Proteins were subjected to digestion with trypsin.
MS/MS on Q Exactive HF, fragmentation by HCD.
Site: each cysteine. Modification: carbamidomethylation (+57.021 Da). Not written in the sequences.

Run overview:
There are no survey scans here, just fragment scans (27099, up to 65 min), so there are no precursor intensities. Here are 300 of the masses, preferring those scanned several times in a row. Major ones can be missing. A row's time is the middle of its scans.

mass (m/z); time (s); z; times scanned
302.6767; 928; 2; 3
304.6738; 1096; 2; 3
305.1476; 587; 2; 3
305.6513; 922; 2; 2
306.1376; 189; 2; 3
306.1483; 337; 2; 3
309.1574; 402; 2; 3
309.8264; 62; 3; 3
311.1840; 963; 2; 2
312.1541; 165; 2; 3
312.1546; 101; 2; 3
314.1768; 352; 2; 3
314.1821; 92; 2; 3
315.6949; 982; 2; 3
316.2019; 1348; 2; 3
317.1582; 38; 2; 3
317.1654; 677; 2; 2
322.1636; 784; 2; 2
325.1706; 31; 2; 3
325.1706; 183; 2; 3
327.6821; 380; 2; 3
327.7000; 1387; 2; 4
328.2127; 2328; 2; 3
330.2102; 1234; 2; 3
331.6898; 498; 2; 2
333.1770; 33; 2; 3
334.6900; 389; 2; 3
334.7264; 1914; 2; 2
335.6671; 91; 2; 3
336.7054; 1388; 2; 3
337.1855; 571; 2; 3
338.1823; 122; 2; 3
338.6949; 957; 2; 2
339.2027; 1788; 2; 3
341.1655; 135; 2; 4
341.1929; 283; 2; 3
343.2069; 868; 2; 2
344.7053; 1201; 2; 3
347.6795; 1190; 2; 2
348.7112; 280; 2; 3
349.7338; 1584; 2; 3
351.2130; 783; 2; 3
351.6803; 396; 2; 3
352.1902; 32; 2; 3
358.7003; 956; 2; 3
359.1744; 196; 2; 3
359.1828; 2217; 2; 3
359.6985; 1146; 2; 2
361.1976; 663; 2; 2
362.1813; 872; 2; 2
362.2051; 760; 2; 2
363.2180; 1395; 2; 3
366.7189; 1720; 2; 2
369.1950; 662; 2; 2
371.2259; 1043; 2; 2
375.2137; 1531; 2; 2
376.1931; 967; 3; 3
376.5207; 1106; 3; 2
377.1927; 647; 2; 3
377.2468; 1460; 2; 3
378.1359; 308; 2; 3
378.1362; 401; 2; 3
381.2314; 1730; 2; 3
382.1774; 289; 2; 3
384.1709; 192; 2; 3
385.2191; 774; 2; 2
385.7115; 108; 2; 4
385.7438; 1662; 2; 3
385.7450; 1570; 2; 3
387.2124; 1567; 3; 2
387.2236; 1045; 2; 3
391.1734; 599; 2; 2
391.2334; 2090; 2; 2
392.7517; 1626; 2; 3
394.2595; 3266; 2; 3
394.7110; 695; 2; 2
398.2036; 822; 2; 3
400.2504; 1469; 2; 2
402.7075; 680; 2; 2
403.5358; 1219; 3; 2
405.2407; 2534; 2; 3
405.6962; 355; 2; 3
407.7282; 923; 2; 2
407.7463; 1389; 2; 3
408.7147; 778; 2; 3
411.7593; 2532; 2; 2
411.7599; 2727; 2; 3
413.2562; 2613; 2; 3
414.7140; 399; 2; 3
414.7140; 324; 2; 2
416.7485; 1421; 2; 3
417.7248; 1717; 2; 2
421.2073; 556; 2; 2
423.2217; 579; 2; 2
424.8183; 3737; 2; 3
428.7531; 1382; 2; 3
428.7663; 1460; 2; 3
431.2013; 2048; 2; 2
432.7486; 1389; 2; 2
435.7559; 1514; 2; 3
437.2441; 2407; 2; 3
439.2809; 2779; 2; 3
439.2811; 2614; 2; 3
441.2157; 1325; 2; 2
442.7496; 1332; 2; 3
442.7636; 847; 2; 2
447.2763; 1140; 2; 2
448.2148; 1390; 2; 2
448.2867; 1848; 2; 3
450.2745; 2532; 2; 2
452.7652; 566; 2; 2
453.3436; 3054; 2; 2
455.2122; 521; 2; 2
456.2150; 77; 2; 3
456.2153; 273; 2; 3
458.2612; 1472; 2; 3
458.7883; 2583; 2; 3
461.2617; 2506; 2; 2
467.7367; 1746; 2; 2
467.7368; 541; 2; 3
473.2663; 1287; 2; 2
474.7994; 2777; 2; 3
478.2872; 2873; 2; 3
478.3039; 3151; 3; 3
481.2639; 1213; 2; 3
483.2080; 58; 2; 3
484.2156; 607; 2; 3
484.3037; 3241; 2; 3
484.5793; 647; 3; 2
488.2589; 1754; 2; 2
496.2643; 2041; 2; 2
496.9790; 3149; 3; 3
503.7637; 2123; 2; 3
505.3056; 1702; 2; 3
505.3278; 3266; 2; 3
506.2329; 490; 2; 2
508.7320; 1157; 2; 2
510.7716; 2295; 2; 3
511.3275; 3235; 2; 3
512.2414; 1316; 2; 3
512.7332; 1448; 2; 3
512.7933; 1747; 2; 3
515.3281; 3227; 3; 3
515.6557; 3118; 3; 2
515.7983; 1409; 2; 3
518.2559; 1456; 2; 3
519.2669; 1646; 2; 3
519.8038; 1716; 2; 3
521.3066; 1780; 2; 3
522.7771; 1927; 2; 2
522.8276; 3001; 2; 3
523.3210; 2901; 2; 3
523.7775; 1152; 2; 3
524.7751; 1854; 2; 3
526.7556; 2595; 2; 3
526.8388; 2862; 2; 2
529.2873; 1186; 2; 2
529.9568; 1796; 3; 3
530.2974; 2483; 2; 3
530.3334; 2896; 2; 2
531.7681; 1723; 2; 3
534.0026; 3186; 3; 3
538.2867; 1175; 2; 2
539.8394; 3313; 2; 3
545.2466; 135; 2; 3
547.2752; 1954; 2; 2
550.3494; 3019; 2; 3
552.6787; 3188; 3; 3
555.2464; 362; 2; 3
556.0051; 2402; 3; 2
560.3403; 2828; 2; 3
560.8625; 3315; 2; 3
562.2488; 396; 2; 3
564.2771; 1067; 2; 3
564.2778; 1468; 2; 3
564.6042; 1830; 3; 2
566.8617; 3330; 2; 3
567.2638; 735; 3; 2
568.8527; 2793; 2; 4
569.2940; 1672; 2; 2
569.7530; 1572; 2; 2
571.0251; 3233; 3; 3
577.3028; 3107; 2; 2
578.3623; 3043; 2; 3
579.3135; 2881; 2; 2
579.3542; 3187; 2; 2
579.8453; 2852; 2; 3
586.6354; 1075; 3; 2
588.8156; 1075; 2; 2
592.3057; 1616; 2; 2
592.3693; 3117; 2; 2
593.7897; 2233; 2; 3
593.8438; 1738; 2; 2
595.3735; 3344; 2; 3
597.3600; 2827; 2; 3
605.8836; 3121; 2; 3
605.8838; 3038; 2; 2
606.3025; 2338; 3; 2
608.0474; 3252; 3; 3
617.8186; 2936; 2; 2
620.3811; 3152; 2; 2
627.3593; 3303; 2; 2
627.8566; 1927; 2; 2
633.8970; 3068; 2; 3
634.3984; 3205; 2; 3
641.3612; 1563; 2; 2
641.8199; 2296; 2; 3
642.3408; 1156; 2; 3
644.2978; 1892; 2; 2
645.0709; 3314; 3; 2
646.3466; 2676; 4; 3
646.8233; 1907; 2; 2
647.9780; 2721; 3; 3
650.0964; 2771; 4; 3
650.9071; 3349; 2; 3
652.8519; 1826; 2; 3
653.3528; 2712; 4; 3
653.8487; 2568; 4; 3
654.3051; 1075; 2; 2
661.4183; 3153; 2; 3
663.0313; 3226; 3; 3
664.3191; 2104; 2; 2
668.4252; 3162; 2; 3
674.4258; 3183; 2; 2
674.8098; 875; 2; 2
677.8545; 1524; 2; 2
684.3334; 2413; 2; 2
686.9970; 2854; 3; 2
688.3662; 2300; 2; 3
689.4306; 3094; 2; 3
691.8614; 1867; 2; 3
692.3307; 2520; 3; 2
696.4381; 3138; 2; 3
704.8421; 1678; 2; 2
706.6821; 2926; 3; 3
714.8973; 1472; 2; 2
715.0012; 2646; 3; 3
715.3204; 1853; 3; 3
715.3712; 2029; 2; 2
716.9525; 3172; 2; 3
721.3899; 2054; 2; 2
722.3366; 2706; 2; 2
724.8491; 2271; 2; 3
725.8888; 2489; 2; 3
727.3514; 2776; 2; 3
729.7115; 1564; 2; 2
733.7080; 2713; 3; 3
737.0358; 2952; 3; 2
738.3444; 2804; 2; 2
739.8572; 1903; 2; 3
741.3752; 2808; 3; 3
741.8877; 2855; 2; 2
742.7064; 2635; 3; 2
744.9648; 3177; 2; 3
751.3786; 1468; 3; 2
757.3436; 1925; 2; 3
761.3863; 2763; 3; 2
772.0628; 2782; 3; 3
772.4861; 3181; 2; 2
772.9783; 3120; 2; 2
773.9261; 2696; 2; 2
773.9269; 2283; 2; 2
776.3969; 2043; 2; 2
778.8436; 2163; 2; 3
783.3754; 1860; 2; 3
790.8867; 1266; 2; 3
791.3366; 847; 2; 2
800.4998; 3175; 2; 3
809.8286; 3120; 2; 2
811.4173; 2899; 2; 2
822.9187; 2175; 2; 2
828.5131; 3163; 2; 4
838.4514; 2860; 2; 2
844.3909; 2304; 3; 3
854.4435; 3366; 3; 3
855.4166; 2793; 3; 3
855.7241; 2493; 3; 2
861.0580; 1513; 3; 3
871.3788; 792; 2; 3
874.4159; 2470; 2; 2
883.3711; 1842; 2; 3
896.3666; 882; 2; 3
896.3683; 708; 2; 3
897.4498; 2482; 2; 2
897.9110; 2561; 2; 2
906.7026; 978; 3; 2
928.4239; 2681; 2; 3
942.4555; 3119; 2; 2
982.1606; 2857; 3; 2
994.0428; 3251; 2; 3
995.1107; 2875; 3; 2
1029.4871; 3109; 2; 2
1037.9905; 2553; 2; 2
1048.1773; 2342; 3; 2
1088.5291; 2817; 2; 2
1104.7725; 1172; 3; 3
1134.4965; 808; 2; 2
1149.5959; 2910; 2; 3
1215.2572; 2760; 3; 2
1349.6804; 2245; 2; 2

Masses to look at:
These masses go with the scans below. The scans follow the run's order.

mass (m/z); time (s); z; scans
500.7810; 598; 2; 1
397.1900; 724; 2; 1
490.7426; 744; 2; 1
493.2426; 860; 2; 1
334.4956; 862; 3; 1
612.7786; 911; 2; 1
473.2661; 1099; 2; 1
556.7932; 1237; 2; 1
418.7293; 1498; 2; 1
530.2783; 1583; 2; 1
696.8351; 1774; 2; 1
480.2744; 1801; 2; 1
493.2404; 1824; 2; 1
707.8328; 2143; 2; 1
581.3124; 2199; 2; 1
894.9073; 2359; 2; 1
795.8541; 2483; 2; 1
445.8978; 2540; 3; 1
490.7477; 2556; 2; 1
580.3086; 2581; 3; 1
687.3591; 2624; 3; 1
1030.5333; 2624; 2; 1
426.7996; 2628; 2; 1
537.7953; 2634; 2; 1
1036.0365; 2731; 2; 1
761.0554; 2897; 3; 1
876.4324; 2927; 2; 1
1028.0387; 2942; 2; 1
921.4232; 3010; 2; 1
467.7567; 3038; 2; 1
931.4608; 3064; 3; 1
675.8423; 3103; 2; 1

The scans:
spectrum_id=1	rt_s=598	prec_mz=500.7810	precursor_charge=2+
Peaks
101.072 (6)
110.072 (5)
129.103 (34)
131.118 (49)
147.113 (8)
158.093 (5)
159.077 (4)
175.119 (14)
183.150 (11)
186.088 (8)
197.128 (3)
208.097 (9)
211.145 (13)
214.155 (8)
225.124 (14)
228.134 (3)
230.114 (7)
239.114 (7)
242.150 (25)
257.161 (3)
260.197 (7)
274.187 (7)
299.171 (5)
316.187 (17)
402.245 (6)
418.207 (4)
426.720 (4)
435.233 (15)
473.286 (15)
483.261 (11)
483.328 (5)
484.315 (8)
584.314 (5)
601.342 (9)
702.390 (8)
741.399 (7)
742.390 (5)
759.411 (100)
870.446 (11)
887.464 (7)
Peptide: LQGTQAQVR, 99%
Peak annotations:
ion	m/z
Imm-Q	101.072
y1-NH3+	158.093
internal-GT	159.077
y1+	175.119
internal-QG	186.088
a2+	214.155
b2-NH3+	225.124
internal-QV	228.134
internal-TQ	230.114
b2+	242.150
y2-NH3+	257.161
y2+	274.187
b3+	299.171
y3+	402.245
y8-H2O++	435.233
y4+	473.286
y5-NH3+	584.314
y5+	601.342
y6+	702.390
y7-H2O+	741.399
y7-NH3+	742.390
y7+	759.411
y8-NH3+	870.446
y8+	887.464

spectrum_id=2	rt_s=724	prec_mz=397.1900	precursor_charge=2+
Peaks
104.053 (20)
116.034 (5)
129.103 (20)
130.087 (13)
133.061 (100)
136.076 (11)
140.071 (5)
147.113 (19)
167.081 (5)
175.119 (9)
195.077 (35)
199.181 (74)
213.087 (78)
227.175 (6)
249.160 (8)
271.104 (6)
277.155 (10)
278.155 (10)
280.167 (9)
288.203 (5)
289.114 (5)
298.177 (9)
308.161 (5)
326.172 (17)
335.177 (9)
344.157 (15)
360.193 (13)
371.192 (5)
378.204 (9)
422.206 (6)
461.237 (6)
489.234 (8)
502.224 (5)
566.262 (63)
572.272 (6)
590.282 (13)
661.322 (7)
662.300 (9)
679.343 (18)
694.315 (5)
Peptide: DPTLYAN, 65%; DPLTYAN, 10%
Peak annotations (first sequence):
ion	m/z
y1-NH3+	116.034
y1+	133.061
Imm-Y	136.076
b2-H2O+	195.077
b2+	213.087
internal-TLY-H2O	360.193
internal-TLY	378.204
b5-H2O+	572.272
b5+	590.282
b6+	661.322

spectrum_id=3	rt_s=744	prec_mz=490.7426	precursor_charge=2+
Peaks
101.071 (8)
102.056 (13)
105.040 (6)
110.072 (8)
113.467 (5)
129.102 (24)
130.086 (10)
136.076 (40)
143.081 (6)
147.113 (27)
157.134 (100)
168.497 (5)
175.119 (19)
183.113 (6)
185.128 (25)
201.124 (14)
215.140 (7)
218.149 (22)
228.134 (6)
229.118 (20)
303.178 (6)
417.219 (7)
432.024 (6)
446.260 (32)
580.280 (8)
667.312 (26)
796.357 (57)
Peptide: AIESYNQR, 99%
Peak annotations:
ion	m/z
Imm-Q	101.071
Imm-E	102.056
Imm-Y	136.076
a2+	157.134
y1+	175.119
b2+	185.128
y2+	303.178
y3+	417.219
y4+	580.280
y5+	667.312
y6+	796.357

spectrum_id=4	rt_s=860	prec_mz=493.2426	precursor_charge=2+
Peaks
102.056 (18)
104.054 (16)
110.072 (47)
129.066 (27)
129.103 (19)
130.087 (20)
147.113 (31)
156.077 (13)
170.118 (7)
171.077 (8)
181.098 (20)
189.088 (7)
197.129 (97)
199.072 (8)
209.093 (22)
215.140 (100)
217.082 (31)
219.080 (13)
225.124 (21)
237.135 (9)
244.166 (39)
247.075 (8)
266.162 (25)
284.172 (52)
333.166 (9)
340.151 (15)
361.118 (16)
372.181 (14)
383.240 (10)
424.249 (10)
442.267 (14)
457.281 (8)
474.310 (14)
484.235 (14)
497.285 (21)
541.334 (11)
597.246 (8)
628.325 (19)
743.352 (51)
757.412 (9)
Peptide: EIDMNVHK, 99%
Peak annotations:
ion	m/z
a1+	102.056
Imm-M	104.054
Imm-H	110.072
y1-H2O+	129.103
y1-NH3+	130.087
y1+	147.113
a2+	215.140
internal-DM-CO	219.080
b2-H2O+	225.124
internal-VH	237.135
internal-DM	247.075
y2-H2O+	266.162
y2+	284.172
b3-H2O+	340.151
internal-DMN	361.118
y6++	372.181
y3+	383.240
precursor-H2O++	484.235
y4+	497.285
y5+	628.325
y6+	743.352

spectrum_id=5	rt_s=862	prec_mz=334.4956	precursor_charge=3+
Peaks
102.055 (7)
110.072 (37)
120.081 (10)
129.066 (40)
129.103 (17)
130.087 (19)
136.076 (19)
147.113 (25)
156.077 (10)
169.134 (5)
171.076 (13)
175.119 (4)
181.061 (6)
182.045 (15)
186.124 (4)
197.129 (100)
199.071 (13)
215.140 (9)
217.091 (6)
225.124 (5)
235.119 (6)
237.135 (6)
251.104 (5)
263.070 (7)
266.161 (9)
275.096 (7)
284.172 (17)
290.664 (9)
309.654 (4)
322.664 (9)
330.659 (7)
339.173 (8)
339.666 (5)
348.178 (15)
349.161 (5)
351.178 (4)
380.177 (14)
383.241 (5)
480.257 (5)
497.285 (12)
Compared with scan 4, the neutral mass is about 15.99 Da heavier. The peaks in common include that scan's y1+, y2+, y3+ and y4+. Shifted by that mass, divided by the ion's charge: scan 4's y6++ to 380.177.
Peptide: EIDM[Oxidation]NVHK, 99%
Peak annotations:
ion	m/z
a1+	102.055
Imm-H	110.072
y1-H2O+	129.103
y1-NH3+	130.087
y1+	147.113
a2+	215.140
b2-H2O+	225.124
y2-H2O+	266.161
y2+	284.172
y5-CH4SO++	290.664
y5++	322.664
y6-CH4SO++	348.178
internal-NVH	351.178
y6++	380.177
y3+	383.241
y4-NH3+	480.257
y4+	497.285

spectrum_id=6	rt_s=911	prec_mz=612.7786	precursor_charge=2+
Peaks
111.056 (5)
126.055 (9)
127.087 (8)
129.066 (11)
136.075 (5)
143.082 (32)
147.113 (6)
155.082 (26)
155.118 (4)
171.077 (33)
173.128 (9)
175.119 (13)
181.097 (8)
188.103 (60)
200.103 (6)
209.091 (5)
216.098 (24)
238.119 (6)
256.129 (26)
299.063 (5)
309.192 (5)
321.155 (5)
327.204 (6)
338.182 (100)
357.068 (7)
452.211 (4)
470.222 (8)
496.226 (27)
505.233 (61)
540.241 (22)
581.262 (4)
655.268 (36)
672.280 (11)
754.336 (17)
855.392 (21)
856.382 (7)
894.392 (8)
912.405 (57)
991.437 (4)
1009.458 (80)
Peptide: NTPGTVDSDYR, 99%
Peak annotations:
ion	m/z
internal-PG-CO	127.087
Imm-Y	136.075
internal-PG	155.082
y1+	175.119
a2+	188.103
b2+	216.098
internal-TPG-H2O	238.119
internal-TPG	256.129
y2-NH3+	321.155
y2+	338.182
internal-PGTVD	470.222
y9-H2O++	496.226
y9++	505.233
y4+	540.241
y5+	655.268
y6+	754.336
y7+	855.392
y8-H2O+	894.392
y8+	912.405
y9+	1009.458

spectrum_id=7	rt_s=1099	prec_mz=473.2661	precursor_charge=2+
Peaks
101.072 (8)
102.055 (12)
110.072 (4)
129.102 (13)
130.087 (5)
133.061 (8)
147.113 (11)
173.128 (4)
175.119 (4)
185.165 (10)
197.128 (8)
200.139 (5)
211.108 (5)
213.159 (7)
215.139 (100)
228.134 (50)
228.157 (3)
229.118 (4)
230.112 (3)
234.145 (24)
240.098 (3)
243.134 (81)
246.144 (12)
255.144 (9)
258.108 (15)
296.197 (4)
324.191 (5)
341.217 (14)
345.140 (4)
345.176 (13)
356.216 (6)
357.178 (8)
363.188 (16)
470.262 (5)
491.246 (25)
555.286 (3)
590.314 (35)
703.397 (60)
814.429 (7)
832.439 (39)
Peptide: IEIVQESK, 99%
Peak annotations:
ion	m/z
Imm-Q	101.072
Imm-E	102.055
y1-H2O+	129.102
y1-NH3+	130.087
y1+	147.113
internal-IV-CO	185.165
internal-VQ-CO	200.139
internal-IV	213.159
a2+	215.139
internal-VQ	228.134
internal-QE-CO	230.112
y2+	234.145
internal-QE-H2O	240.098
b2+	243.134
internal-QE	258.108
internal-IVQ	341.217
internal-QES	345.140
y3-H2O+	345.176
b3+	356.216
internal-VQE	357.178
y3+	363.188
internal-EIVQ	470.262
y4+	491.246
y5+	590.314
y6+	703.397
y7-H2O+	814.429
y7+	832.439

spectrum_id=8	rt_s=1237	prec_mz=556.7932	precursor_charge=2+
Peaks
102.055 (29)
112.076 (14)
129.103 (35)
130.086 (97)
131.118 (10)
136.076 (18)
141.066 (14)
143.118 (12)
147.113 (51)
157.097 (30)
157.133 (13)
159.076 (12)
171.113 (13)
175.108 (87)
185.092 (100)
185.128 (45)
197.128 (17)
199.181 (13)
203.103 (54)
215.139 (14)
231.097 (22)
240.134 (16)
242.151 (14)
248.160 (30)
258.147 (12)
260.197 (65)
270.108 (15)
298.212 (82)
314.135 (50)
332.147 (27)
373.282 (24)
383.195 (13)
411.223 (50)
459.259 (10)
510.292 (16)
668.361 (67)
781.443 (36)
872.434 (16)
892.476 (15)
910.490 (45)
Peptide: TTEIGTVYTK, 99%
Peak annotations:
ion	m/z
Imm-E	102.055
y1-H2O+	129.103
y1-NH3+	130.086
Imm-Y	136.076
internal-GT-H2O	141.066
internal-IG-CO	143.118
y1+	147.113
internal-GT	159.076
internal-IG	171.113
a2+	175.108
b2-H2O+	185.092
b2+	203.103
internal-TE	231.097
internal-GTV-H2O	240.134
y2+	248.160
internal-GTV	258.147
b3-H2O+	314.135
b3+	332.147
y3+	411.223
y4+	510.292
y6+	668.361
y7+	781.443
y8-H2O+	892.476
y8+	910.490

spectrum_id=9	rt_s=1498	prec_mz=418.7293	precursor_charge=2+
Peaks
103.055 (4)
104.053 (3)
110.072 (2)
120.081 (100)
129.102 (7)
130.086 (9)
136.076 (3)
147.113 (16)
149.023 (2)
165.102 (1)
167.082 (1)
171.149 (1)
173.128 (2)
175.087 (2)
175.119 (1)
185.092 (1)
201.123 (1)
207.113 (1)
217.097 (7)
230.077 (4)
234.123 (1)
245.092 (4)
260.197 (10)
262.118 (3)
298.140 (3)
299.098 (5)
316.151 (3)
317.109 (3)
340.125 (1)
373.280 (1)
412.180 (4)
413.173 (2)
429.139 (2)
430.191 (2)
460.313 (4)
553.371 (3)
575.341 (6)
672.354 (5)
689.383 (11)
Peptide: FNDSIIK, 99%
Peak annotations:
ion	m/z
Imm-F	120.081
y1-H2O+	129.102
y1-NH3+	130.086
y1+	147.113
internal-SI-CO	173.128
internal-SI	201.123
internal-ND	230.077
a2+	234.123
b2-NH3+	245.092
y2+	260.197
b2+	262.118
internal-DSI-H2O	298.140
internal-NDS-H2O	299.098
internal-DSI	316.151
internal-NDS	317.109
y3+	373.280
internal-NDSI	430.191
y4+	460.313
y5+	575.341
y6-NH3+	672.354
y6+	689.383

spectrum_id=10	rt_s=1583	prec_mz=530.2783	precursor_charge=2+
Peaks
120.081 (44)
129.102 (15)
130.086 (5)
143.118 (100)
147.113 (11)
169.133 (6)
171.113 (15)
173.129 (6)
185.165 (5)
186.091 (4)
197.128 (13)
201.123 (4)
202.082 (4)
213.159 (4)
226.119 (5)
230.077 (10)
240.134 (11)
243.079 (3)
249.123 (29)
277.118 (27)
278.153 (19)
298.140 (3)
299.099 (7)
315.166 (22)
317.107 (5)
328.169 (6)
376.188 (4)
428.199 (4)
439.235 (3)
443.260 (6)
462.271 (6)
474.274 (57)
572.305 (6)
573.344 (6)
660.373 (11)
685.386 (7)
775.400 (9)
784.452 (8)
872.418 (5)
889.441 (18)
Peptide: GINDSVPVMK, 99%
Peak annotations:
ion	m/z
y1-H2O+	129.102
y1-NH3+	130.086
a2+	143.118
y1+	147.113
internal-VP-CO	169.133
b2+	171.113
internal-VP	197.128
internal-ND-CO	202.082
internal-ND	230.077
y2+	278.153
internal-NDS-H2O	299.099
internal-NDS	317.107
internal-PVM	328.169
y4+	474.274
y5+	573.344
y6+	660.373
y7+	775.400
y8-NH3+	872.418
y8+	889.441

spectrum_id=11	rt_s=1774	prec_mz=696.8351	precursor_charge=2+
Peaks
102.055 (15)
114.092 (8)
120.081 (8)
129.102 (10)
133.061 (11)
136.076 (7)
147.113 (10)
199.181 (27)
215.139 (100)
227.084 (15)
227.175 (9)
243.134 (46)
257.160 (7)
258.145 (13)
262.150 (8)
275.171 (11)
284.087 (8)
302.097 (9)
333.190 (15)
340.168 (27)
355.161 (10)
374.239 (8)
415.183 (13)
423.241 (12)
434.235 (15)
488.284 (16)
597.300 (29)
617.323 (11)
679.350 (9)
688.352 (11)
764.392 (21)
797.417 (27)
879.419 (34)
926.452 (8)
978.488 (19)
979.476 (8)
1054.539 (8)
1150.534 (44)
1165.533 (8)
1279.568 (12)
Peptide: LEGDVDFENVQK, 99%
Peak annotations:
ion	m/z
Imm-E	102.055
Imm-F	120.081
y1-H2O+	129.102
y1+	147.113
a2+	215.139
b2+	243.134
y2-H2O+	257.160
y2-NH3+	258.145
y2+	275.171
internal-EGD-H2O	284.087
internal-EGD	302.097
y3+	374.239
b4+	415.183
y4+	488.284
y5+	617.323
y6+	764.392
y7+	879.419
y8+	978.488
y10+	1150.534
y11+	1279.568

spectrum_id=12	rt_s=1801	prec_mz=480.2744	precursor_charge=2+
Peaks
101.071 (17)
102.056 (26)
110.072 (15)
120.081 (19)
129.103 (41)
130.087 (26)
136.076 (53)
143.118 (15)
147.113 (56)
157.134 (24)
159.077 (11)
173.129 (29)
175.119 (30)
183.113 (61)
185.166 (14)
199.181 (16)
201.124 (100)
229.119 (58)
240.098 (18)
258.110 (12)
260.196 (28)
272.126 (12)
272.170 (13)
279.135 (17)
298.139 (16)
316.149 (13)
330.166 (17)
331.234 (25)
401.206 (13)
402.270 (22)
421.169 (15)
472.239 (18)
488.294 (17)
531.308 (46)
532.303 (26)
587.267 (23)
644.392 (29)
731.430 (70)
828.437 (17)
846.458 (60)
Peptide: LDSLEAAIK, 99%
Peak annotations:
ion	m/z
Imm-E	102.056
y1-H2O+	129.103
y1-NH3+	130.087
y1+	147.113
a2+	201.124
b2+	229.119
y2+	260.196
internal-EAA	272.126
b3-H2O+	298.139
b3+	316.149
internal-SLE	330.166
y3+	331.234
internal-SLEA	401.206
y4+	402.270
y5+	531.308
y6+	644.392
y7+	731.430
y8-H2O+	828.437
y8+	846.458

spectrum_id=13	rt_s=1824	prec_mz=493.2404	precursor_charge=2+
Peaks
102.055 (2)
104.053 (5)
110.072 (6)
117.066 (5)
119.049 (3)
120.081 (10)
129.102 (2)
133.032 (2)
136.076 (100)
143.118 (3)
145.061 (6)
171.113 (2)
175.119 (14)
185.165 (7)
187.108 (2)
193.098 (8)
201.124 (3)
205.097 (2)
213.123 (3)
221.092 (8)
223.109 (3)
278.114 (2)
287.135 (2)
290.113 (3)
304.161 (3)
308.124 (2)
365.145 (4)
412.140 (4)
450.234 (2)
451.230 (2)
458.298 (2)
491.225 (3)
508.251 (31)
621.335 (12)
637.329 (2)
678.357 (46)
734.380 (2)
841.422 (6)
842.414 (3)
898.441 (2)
Peptide: SGYGLGFER, 99%
Peak annotations:
ion	m/z
Imm-E	102.055
a2+	117.066
Imm-F	120.081
Imm-Y	136.076
internal-GL-CO	143.118
b2+	145.061
internal-GL	171.113
y1+	175.119
internal-GY-CO	193.098
internal-GF	205.097
internal-GY	221.092
internal-GYG	278.114
y2-NH3+	287.135
b3-H2O+	290.113
y2+	304.161
b3+	308.124
b4+	365.145
y3+	451.230
y4-NH3+	491.225
y4+	508.251
y5+	621.335
y6+	678.357
y7+	841.422
y8+	898.441

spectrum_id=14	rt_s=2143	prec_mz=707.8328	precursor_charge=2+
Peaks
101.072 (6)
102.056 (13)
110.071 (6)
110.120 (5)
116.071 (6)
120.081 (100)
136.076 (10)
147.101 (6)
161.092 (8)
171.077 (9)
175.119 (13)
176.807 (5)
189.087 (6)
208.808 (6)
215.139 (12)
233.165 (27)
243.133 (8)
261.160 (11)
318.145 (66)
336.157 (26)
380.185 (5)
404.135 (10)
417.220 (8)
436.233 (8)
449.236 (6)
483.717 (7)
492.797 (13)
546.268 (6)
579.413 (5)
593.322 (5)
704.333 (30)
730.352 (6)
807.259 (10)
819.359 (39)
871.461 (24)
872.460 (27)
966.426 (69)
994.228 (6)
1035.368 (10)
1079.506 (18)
Peptide: STFIFDSAEQGGR, 99%
Peak annotations:
ion	m/z
Imm-Q	101.072
Imm-E	102.056
Imm-F	120.081
a2+	161.092
b2-H2O+	171.077
y1+	175.119
b2+	189.087
internal-FI-CO	233.165
internal-FI	261.160
b3-H2O+	318.145
b3+	336.157
y4+	417.220
b4+	449.236
y9++	483.717
y5+	546.268
y7+	704.333
y8+	819.359
y9+	966.426
y10+	1079.506

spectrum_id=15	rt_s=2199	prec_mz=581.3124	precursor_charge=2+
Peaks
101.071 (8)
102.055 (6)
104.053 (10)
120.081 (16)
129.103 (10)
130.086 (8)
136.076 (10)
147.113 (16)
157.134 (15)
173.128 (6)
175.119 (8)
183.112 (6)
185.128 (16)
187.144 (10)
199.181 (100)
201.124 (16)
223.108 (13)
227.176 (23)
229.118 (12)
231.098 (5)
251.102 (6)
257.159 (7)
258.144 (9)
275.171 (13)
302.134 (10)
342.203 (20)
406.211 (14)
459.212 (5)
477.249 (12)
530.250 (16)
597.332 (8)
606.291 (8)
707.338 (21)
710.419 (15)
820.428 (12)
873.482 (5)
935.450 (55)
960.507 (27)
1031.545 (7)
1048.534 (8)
Peptide: IIDITEAMQK, 99%
Peak annotations:
ion	m/z
Imm-Q	101.071
Imm-E	102.055
Imm-M	104.053
y1-H2O+	129.103
y1-NH3+	130.086
y1+	147.113
a2+	199.181
internal-ID-CO	201.124
b2+	227.176
internal-ID	229.118
internal-TE	231.098
y2-H2O+	257.159
y2-NH3+	258.144
y2+	275.171
internal-TEA	302.134
b3+	342.203
y3+	406.211
y4+	477.249
y5+	606.291
y6+	707.338
y7+	820.428
y8+	935.450
y9+	1048.534

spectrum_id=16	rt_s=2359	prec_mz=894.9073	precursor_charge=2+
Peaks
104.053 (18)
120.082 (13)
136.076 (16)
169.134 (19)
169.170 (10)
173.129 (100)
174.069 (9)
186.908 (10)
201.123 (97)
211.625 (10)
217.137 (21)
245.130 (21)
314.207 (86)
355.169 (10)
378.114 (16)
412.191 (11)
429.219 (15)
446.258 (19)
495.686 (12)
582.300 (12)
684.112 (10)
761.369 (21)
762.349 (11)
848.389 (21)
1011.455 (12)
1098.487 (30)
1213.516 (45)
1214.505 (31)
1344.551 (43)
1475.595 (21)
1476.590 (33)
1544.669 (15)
Peptide: SIIMMDSYSGEEGIEK, 99%
Peak annotations:
ion	m/z
Imm-M	104.053
Imm-Y	136.076
a2+	173.129
b2+	201.123
internal-IM-CO	217.137
internal-IM	245.130
b3+	314.207
internal-MMD	378.114
y4+	446.258
y7+	761.369
y8+	848.389
y9+	1011.455
y10+	1098.487
y11+	1213.516
b11+	1214.505
y12+	1344.551
y13+	1475.595
y13+ isotope	1476.590

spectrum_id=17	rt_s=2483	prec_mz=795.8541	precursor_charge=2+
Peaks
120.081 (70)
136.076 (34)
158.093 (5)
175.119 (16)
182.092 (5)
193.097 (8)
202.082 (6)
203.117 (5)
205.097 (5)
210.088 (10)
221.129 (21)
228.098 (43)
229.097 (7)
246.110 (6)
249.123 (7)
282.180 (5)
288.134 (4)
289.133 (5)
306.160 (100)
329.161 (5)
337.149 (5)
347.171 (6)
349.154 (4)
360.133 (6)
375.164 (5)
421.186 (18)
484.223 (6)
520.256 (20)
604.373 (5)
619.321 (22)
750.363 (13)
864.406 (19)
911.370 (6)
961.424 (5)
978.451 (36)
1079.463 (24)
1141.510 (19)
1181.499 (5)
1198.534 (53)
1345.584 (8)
Peptide: GSTFGYNNMVVDMR, 99%
Peak annotations:
ion	m/z
Imm-F	120.081
Imm-Y	136.076
y1-NH3+	158.093
y1+	175.119
internal-FG	205.097
internal-TF-CO	221.129
b3-H2O+	228.098
b3+	246.110
internal-TF	249.123
y2-NH3+	289.133
y2+	306.160
internal-NNM	360.133
b4-H2O+	375.164
y3+	421.186
y4+	520.256
y5+	619.321
y6+	750.363
y7+	864.406
y8-NH3+	961.424
y8+	978.451
y9+	1141.510
y10-NH3+	1181.499
y10+	1198.534

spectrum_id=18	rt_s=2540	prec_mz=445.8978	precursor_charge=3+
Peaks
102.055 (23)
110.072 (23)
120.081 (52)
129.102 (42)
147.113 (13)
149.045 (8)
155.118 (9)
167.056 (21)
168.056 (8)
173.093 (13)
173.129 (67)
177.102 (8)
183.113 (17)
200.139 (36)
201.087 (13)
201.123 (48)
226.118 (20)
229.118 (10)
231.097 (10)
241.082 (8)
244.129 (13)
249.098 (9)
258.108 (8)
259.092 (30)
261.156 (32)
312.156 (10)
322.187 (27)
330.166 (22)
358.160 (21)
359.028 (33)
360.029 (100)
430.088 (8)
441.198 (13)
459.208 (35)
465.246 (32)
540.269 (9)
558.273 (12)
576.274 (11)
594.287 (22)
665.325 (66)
Peptide: TVEEVLAEGFNK, 99%
Peak annotations:
ion	m/z
Imm-E	102.055
Imm-F	120.081
y1-H2O+	129.102
y1+	147.113
internal-AE-CO	173.093
a2+	173.129
b2-H2O+	183.113
internal-AE	201.087
b2+	201.123
internal-VE	229.118
internal-EE-CO	231.097
internal-EE-H2O	241.082
y2-NH3+	244.129
internal-AEG	258.108
internal-EE	259.092
y2+	261.156
b3-H2O+	312.156
b3+	330.166
internal-VEE	358.160
b4-H2O+	441.198
b4+	459.208
y4+	465.246
b5-H2O+	540.269
b5+	558.273
y5-H2O+	576.274
y5+	594.287
y6+	665.325

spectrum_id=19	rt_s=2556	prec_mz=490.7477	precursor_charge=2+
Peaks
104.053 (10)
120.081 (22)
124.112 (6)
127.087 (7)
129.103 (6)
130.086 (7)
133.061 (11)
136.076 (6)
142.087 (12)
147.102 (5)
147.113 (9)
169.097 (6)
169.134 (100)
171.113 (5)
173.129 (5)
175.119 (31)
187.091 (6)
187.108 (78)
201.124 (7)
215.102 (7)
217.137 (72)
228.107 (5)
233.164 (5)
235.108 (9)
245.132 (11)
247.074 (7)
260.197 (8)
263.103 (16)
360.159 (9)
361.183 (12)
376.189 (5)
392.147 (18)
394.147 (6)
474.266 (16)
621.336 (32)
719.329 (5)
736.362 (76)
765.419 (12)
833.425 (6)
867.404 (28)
Peptide: LMDFLADR, 99%
Peak annotations:
ion	m/z
Imm-M	104.053
Imm-F	120.081
y1+	175.119
a2+	217.137
internal-DF-CO	235.108
b2+	245.132
internal-MD	247.074
internal-DF	263.103
b3+	360.159
y3+	361.183
internal-DFL	376.189
y4+	474.266
y5+	621.336
y6-NH3+	719.329
y6+	736.362
y7+	867.404

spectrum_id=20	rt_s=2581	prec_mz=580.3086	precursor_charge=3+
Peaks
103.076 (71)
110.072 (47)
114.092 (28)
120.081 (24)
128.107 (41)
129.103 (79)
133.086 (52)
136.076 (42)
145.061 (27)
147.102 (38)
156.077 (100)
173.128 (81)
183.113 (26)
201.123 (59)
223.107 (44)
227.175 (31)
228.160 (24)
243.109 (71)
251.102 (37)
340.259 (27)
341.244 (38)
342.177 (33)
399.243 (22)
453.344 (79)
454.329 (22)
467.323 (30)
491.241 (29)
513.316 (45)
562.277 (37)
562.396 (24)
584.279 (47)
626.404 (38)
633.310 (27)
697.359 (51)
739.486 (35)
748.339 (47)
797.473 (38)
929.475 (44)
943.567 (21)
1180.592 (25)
Peptide: VTTEKPMAAILNNLSH, 90%
Peak annotations:
ion	m/z
Imm-H	110.072
y1+	156.077
a2+	173.128
b2-H2O+	183.113
b2+	201.123
y2+	243.109
internal-LNN	342.177
y5+	584.279
y6+	697.359
b9+	929.475

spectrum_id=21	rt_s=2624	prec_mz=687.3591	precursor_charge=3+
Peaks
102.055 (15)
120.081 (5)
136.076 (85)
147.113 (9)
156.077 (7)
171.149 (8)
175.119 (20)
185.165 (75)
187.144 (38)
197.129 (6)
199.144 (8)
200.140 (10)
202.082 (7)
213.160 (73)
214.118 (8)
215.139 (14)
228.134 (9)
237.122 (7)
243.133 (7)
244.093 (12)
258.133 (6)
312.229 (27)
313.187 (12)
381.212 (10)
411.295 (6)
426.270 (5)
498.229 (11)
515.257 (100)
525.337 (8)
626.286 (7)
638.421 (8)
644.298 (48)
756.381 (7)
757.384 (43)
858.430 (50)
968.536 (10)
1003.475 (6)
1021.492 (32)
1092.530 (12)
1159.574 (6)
Peptide: VIVVNLSNEAYTIEPNER, 99%
Peak annotations:
ion	m/z
Imm-E	102.055
Imm-Y	136.076
internal-VV-CO	171.149
y1+	175.119
a2+	185.165
internal-TI-CO	187.144
internal-TI-H2O	197.129
internal-VV	199.144
internal-NL-CO	200.140
internal-SN	202.082
b2+	213.160
internal-VN	214.118
internal-TI	215.139
internal-NL	228.134
internal-IE	243.133
internal-NE	244.093
y4++	258.133
b3+	312.229
internal-VVN	313.187
b4+	411.295
internal-IVVN	426.270
y4-NH3+	498.229
y4+	515.257
b5+	525.337
y5-H2O+	626.286
b6+	638.421
y5+	644.298
y6+	757.384
y7+	858.430
b9+	968.536
y8-H2O+	1003.475
y8+	1021.492
y9+	1092.530

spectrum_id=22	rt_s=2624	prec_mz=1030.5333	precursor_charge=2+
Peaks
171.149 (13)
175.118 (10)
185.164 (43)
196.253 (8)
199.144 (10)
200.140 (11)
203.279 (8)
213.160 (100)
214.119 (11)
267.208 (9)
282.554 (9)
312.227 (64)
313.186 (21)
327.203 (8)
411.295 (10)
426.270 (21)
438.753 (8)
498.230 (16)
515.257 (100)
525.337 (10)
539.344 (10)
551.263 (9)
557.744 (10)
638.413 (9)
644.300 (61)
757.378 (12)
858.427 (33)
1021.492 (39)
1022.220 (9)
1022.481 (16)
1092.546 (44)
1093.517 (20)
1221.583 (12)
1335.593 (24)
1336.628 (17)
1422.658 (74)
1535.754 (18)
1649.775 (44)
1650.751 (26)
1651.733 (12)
The same neutral mass as scan 21, in a different charge state and at about the same time. The peaks in common include scan 21's b6+, y1+, y4+, y5+, y6+, y7+, y8+ and y9+.
Peptide: VIVVNLSNEAYTIEPNER, 99%
Peak annotations:
ion	m/z
internal-VV-CO	171.149
y1+	175.118
a2+	185.164
internal-VV	199.144
b2+	213.160
internal-VN	214.119
b3+	312.227
internal-VVN	313.186
internal-VNL	327.203
b4+	411.295
internal-IVVN	426.270
y4-NH3+	498.230
y4+	515.257
b5+	525.337
b6+	638.413
y5+	644.300
y6+	757.378
y7+	858.427
y8+	1021.492
y9+	1092.546
y10+	1221.583
y11+	1335.593
y12+	1422.658
y13+	1535.754
y14+	1649.775

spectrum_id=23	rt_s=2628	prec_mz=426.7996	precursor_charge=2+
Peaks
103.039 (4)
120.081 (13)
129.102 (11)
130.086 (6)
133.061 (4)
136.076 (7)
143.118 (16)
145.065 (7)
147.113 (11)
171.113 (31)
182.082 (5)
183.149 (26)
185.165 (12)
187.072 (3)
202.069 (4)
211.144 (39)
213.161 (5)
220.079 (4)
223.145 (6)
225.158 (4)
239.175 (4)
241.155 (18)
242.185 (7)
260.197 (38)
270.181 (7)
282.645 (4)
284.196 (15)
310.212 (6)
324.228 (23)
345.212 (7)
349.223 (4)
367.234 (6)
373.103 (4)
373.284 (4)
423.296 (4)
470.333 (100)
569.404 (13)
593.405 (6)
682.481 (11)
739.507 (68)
Peptide: IGLVPILK, 99%
Peak annotations:
ion	m/z
y1-H2O+	129.102
y1-NH3+	130.086
a2+	143.118
y1+	147.113
b2+	171.113
internal-PI-CO	183.149
internal-LV-CO	185.165
internal-PI	211.144
internal-LV	213.161
y2-H2O+	242.185
y2+	260.197
internal-GLV	270.181
b3+	284.196
internal-LVP	310.212
internal-PIL	324.228
internal-GLVP	367.234
y3+	373.284
internal-LVPI	423.296
y4+	470.333
y5+	569.404
b6+	593.405
y6+	682.481
y7+	739.507

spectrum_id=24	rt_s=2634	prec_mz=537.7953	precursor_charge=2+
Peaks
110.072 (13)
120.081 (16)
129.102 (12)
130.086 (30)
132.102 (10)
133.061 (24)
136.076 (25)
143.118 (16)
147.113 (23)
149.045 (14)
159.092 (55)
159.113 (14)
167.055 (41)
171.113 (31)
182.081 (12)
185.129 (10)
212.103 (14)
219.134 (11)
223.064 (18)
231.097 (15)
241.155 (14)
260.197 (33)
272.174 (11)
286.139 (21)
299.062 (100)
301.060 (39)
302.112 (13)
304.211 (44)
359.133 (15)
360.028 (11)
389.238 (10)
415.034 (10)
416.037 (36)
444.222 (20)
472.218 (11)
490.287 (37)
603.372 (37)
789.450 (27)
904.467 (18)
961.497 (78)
Peptide: IGDWITEIK, 99%
Peak annotations:
ion	m/z
y1-H2O+	129.102
y1-NH3+	130.086
a2+	143.118
y1+	147.113
Imm-W	159.092
b2+	171.113
internal-TE	231.097
y2+	260.197
b3+	286.139
internal-DW	302.112
internal-GDW	359.133
y3+	389.238
a4+	444.222
b4+	472.218
y4+	490.287
y5+	603.372
y6+	789.450
y8+	961.497

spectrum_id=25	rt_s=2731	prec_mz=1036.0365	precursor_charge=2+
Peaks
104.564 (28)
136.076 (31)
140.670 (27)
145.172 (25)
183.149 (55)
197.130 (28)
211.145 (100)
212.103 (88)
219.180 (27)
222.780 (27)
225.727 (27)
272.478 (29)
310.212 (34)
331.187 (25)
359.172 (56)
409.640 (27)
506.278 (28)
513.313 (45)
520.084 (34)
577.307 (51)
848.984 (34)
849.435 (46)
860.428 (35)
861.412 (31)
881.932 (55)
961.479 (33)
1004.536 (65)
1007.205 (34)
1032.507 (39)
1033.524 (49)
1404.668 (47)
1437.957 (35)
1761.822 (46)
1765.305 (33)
Peptide: LPVPNFSAGGVATPADAALM[Oxidation]R, 90%
Peak annotations:
ion	m/z
a2+	183.149
b2+	211.145
b3+	310.212
internal-PNF	359.172
y4+	506.278
y5-CH4SO+	513.313
y5+	577.307
y8+	860.428
y9+	961.479
y10+	1032.507

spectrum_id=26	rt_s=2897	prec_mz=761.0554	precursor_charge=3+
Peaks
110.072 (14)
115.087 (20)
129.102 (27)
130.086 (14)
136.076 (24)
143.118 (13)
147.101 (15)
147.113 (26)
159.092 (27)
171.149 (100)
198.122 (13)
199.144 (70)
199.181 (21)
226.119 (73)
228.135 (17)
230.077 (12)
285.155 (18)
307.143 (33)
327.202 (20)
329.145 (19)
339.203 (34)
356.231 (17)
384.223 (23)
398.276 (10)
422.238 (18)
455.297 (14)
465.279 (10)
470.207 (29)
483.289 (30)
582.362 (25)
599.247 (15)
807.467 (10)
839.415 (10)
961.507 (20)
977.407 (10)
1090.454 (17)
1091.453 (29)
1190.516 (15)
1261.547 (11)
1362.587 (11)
Peptide: VVAGVGVPQLTAVNDVYEYCK, 99%
Peak annotations:
ion	m/z
y1-H2O+	129.102
y1-NH3+	130.086
Imm-Y	136.076
y1+	147.113
a2+	171.149
internal-PQ-CO	198.122
b2+	199.144
internal-PQ	226.119
internal-VAG	228.135
internal-ND	230.077
internal-AVN	285.155
y2+	307.143
b4+	327.202
internal-VND	329.145
internal-PQL	339.203
a6+	455.297
b6-H2O+	465.279
y3+	470.207
b6+	483.289
b7+	582.362
y4+	599.247
b9+	807.467
y8+	1090.454

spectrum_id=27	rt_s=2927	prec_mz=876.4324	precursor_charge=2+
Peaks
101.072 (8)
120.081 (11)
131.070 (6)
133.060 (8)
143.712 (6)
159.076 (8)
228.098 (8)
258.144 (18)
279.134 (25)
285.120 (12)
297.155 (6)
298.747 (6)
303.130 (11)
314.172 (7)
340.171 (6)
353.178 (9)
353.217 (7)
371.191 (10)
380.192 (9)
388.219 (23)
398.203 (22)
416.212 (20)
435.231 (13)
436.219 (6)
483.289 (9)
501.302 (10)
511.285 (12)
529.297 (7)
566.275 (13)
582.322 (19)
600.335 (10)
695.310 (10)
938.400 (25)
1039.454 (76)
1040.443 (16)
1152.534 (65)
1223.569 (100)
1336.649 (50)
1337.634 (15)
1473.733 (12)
Peptide: GTSGLLALTNEEMRPY, 99%
Peak annotations:
ion	m/z
b2+	159.076
b3-H2O+	228.098
internal-SGL	258.144
y2+	279.134
b4-H2O+	285.120
b4+	303.130
a5+	388.219
b5-H2O+	398.203
b5+	416.212
y3+	435.231
a6+	501.302
b6-H2O+	511.285
b6+	529.297
y4+	566.275
b7-H2O+	582.322
b7+	600.335
y5+	695.310
y7+	938.400
y8+	1039.454
y9+	1152.534
y10+	1223.569
y11+	1336.649
b14+	1473.733

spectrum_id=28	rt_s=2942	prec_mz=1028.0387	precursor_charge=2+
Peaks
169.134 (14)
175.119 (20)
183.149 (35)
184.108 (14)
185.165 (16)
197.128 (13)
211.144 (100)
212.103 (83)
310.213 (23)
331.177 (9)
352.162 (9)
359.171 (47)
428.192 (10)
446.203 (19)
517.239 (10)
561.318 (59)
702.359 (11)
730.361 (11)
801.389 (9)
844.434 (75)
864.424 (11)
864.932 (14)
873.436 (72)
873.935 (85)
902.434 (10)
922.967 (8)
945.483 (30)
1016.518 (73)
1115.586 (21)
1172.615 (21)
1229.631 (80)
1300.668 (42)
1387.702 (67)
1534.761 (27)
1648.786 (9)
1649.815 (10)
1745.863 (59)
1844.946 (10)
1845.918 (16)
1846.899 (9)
Relative to scan 25, the neutral mass is about 16.00 Da lighter. Recurring here: scan 25's b2+ and b3+. Moved by the same mass: that scan's y5+ to 561.318, y8+ to 844.434, y9+ to 945.483, y10+ to 1016.518.
Peptide: LPVPNFSAGGVATPADAALMR, 99%
Peak annotations:
ion	m/z
internal-PV-CO	169.134
y1+	175.119
a2+	183.149
internal-PN-CO	184.108
internal-PV	197.128
b2+	211.144
internal-PN	212.103
b3+	310.213
internal-PNF	359.171
internal-PNFS	446.203
internal-PNFSA	517.239
y5+	561.318
y7-NH3+	730.361
y8+	844.434
y18-H2O++	864.424
y18-H2O++ isotope	864.932
y18++	873.436
y18++ isotope	873.935
y19++	922.967
y9+	945.483
y10+	1016.518
y11+	1115.586
y12+	1172.615
y13+	1229.631
y14+	1300.668
y15+	1387.702
y16+	1534.761
y18+	1745.863
y19+	1844.946

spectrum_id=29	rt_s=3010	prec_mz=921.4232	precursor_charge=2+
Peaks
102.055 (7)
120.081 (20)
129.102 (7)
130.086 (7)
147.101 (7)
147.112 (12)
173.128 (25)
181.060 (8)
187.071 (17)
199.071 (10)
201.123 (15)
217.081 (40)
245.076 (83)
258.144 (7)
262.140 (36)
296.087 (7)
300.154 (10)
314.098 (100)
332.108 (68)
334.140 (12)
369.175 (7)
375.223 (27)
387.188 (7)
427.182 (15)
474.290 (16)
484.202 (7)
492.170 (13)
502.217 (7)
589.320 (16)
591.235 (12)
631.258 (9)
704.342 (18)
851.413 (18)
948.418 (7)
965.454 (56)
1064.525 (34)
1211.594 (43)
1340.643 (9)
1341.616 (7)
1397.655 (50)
Peptide: DESLGEFVNFDDVIDK, 99%
Peak annotations:
ion	m/z
Imm-E	102.055
Imm-F	120.081
y1-H2O+	129.102
y1-NH3+	130.086
y1+	147.112
internal-SL-CO	173.128
internal-GE	187.071
internal-SL	201.123
a2+	217.081
b2+	245.076
internal-SLG	258.144
y2+	262.140
internal-LGE	300.154
b3-H2O+	314.098
b3+	332.108
internal-GEF	334.140
y3+	375.223
internal-ESLG	387.188
b4-H2O+	427.182
y4+	474.290
b5-H2O+	484.202
internal-NFDD	492.170
b5+	502.217
y5+	589.320
b6+	631.258
y6+	704.342
y7+	851.413
y8-NH3+	948.418
y8+	965.454
y9+	1064.525
y10+	1211.594
y11+	1340.643
y12+	1397.655

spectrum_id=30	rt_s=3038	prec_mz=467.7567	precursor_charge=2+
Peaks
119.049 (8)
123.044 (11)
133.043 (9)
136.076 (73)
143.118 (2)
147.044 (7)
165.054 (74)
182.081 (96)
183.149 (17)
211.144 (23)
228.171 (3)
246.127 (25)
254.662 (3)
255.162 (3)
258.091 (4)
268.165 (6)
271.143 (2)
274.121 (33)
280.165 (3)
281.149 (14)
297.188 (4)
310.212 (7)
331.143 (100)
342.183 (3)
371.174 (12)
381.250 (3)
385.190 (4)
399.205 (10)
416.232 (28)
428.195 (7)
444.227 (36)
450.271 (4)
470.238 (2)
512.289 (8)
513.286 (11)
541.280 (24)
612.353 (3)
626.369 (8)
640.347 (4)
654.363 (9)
Peptide: CLGIPLVY, 99%
Peak annotations:
ion	m/z
a1+	133.043
Imm-Y	136.076
y1+	182.081
internal-IP-CO	183.149
internal-IP	211.144
a2+	246.127
internal-GIP	268.165
b2+	274.121
y2+	281.149
internal-PLV	310.212
b3+	331.143
internal-LGIP	381.250
a4+	416.232
b4+	444.227
a5+	513.286
b5+	541.280
a6+	626.369
b6+	654.363

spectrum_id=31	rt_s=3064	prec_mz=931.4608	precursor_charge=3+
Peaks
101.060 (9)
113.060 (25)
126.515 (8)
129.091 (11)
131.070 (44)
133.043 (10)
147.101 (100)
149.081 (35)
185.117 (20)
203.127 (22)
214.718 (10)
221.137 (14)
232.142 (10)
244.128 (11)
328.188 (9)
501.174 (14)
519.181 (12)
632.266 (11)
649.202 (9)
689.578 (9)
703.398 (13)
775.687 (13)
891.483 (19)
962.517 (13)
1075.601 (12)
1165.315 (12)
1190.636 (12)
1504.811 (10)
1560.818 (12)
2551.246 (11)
Peptide: GDCSVIPFPTSEQLADIATSAAETAIK, 90%
Peak annotations:
ion	m/z
Imm-C(cam)	133.043
b5-H2O+	501.174
b5+	519.181
b6+	632.266
y7+	703.398
y9+	891.483
y10+	962.517
y11+	1075.601
y12+	1190.636

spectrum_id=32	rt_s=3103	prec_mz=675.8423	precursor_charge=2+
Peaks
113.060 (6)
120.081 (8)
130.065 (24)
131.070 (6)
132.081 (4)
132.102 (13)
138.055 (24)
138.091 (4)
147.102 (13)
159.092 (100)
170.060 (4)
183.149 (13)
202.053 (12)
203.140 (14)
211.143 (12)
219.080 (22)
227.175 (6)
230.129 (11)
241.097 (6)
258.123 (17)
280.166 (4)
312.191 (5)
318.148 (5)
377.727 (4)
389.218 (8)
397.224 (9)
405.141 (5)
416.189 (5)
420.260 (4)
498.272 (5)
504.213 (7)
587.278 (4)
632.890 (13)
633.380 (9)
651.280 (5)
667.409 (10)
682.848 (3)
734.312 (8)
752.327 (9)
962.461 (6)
Peptide: AM[Oxidation]VDAFTPIWAL, 99%
Peak annotations:
ion	m/z
Imm-F	120.081
y1+	132.102
Imm-W	159.092
internal-PI-CO	183.149
y2+	203.140
internal-PI	211.143
b2+	219.080
internal-WA-CO	230.129
internal-WA	258.123
internal-TPI	312.191
b3+	318.148
y3+	389.218
internal-PIW	397.224
internal-TPIW	498.272
b5+	504.213
b6-CH4SO+	587.278
b6+	651.280
b7-H2O+	734.312
b7+	752.327
b9+	962.461

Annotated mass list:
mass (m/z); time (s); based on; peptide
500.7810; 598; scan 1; LQGTQAQVR
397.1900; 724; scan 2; DPTLYAN (uncertain)
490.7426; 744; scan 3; AIESYNQR
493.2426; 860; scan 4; EIDMNVHK
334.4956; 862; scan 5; EIDM[Oxidation]NVHK
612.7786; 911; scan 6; NTPGTVDSDYR
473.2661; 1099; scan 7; IEIVQESK
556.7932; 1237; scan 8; TTEIGTVYTK
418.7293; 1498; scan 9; FNDSIIK
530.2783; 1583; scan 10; GINDSVPVMK
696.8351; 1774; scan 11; LEGDVDFENVQK
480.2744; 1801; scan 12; LDSLEAAIK
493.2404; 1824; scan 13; SGYGLGFER
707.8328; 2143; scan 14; STFIFDSAEQGGR
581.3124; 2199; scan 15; IIDITEAMQK
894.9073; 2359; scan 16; SIIMMDSYSGEEGIEK
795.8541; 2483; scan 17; GSTFGYNNMVVDMR
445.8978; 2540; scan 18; TVEEVLAEGFNK
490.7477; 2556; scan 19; LMDFLADR
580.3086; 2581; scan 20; VTTEKPMAAILNNLSH
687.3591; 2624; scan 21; VIVVNLSNEAYTIEPNER
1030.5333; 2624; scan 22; VIVVNLSNEAYTIEPNER
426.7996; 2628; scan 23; IGLVPILK
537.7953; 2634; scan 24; IGDWITEIK
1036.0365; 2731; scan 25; LPVPNFSAGGVATPADAALM[Oxidation]R
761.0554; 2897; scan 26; VVAGVGVPQLTAVNDVYEYCK
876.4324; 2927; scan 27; GTSGLLALTNEEMRPY
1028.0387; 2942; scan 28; LPVPNFSAGGVATPADAALMR
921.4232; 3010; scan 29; DESLGEFVNFDDVIDK
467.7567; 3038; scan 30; CLGIPLVY
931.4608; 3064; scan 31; GDCSVIPFPTSEQLADIATSAAETAIK
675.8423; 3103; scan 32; AM[Oxidation]VDAFTPIWAL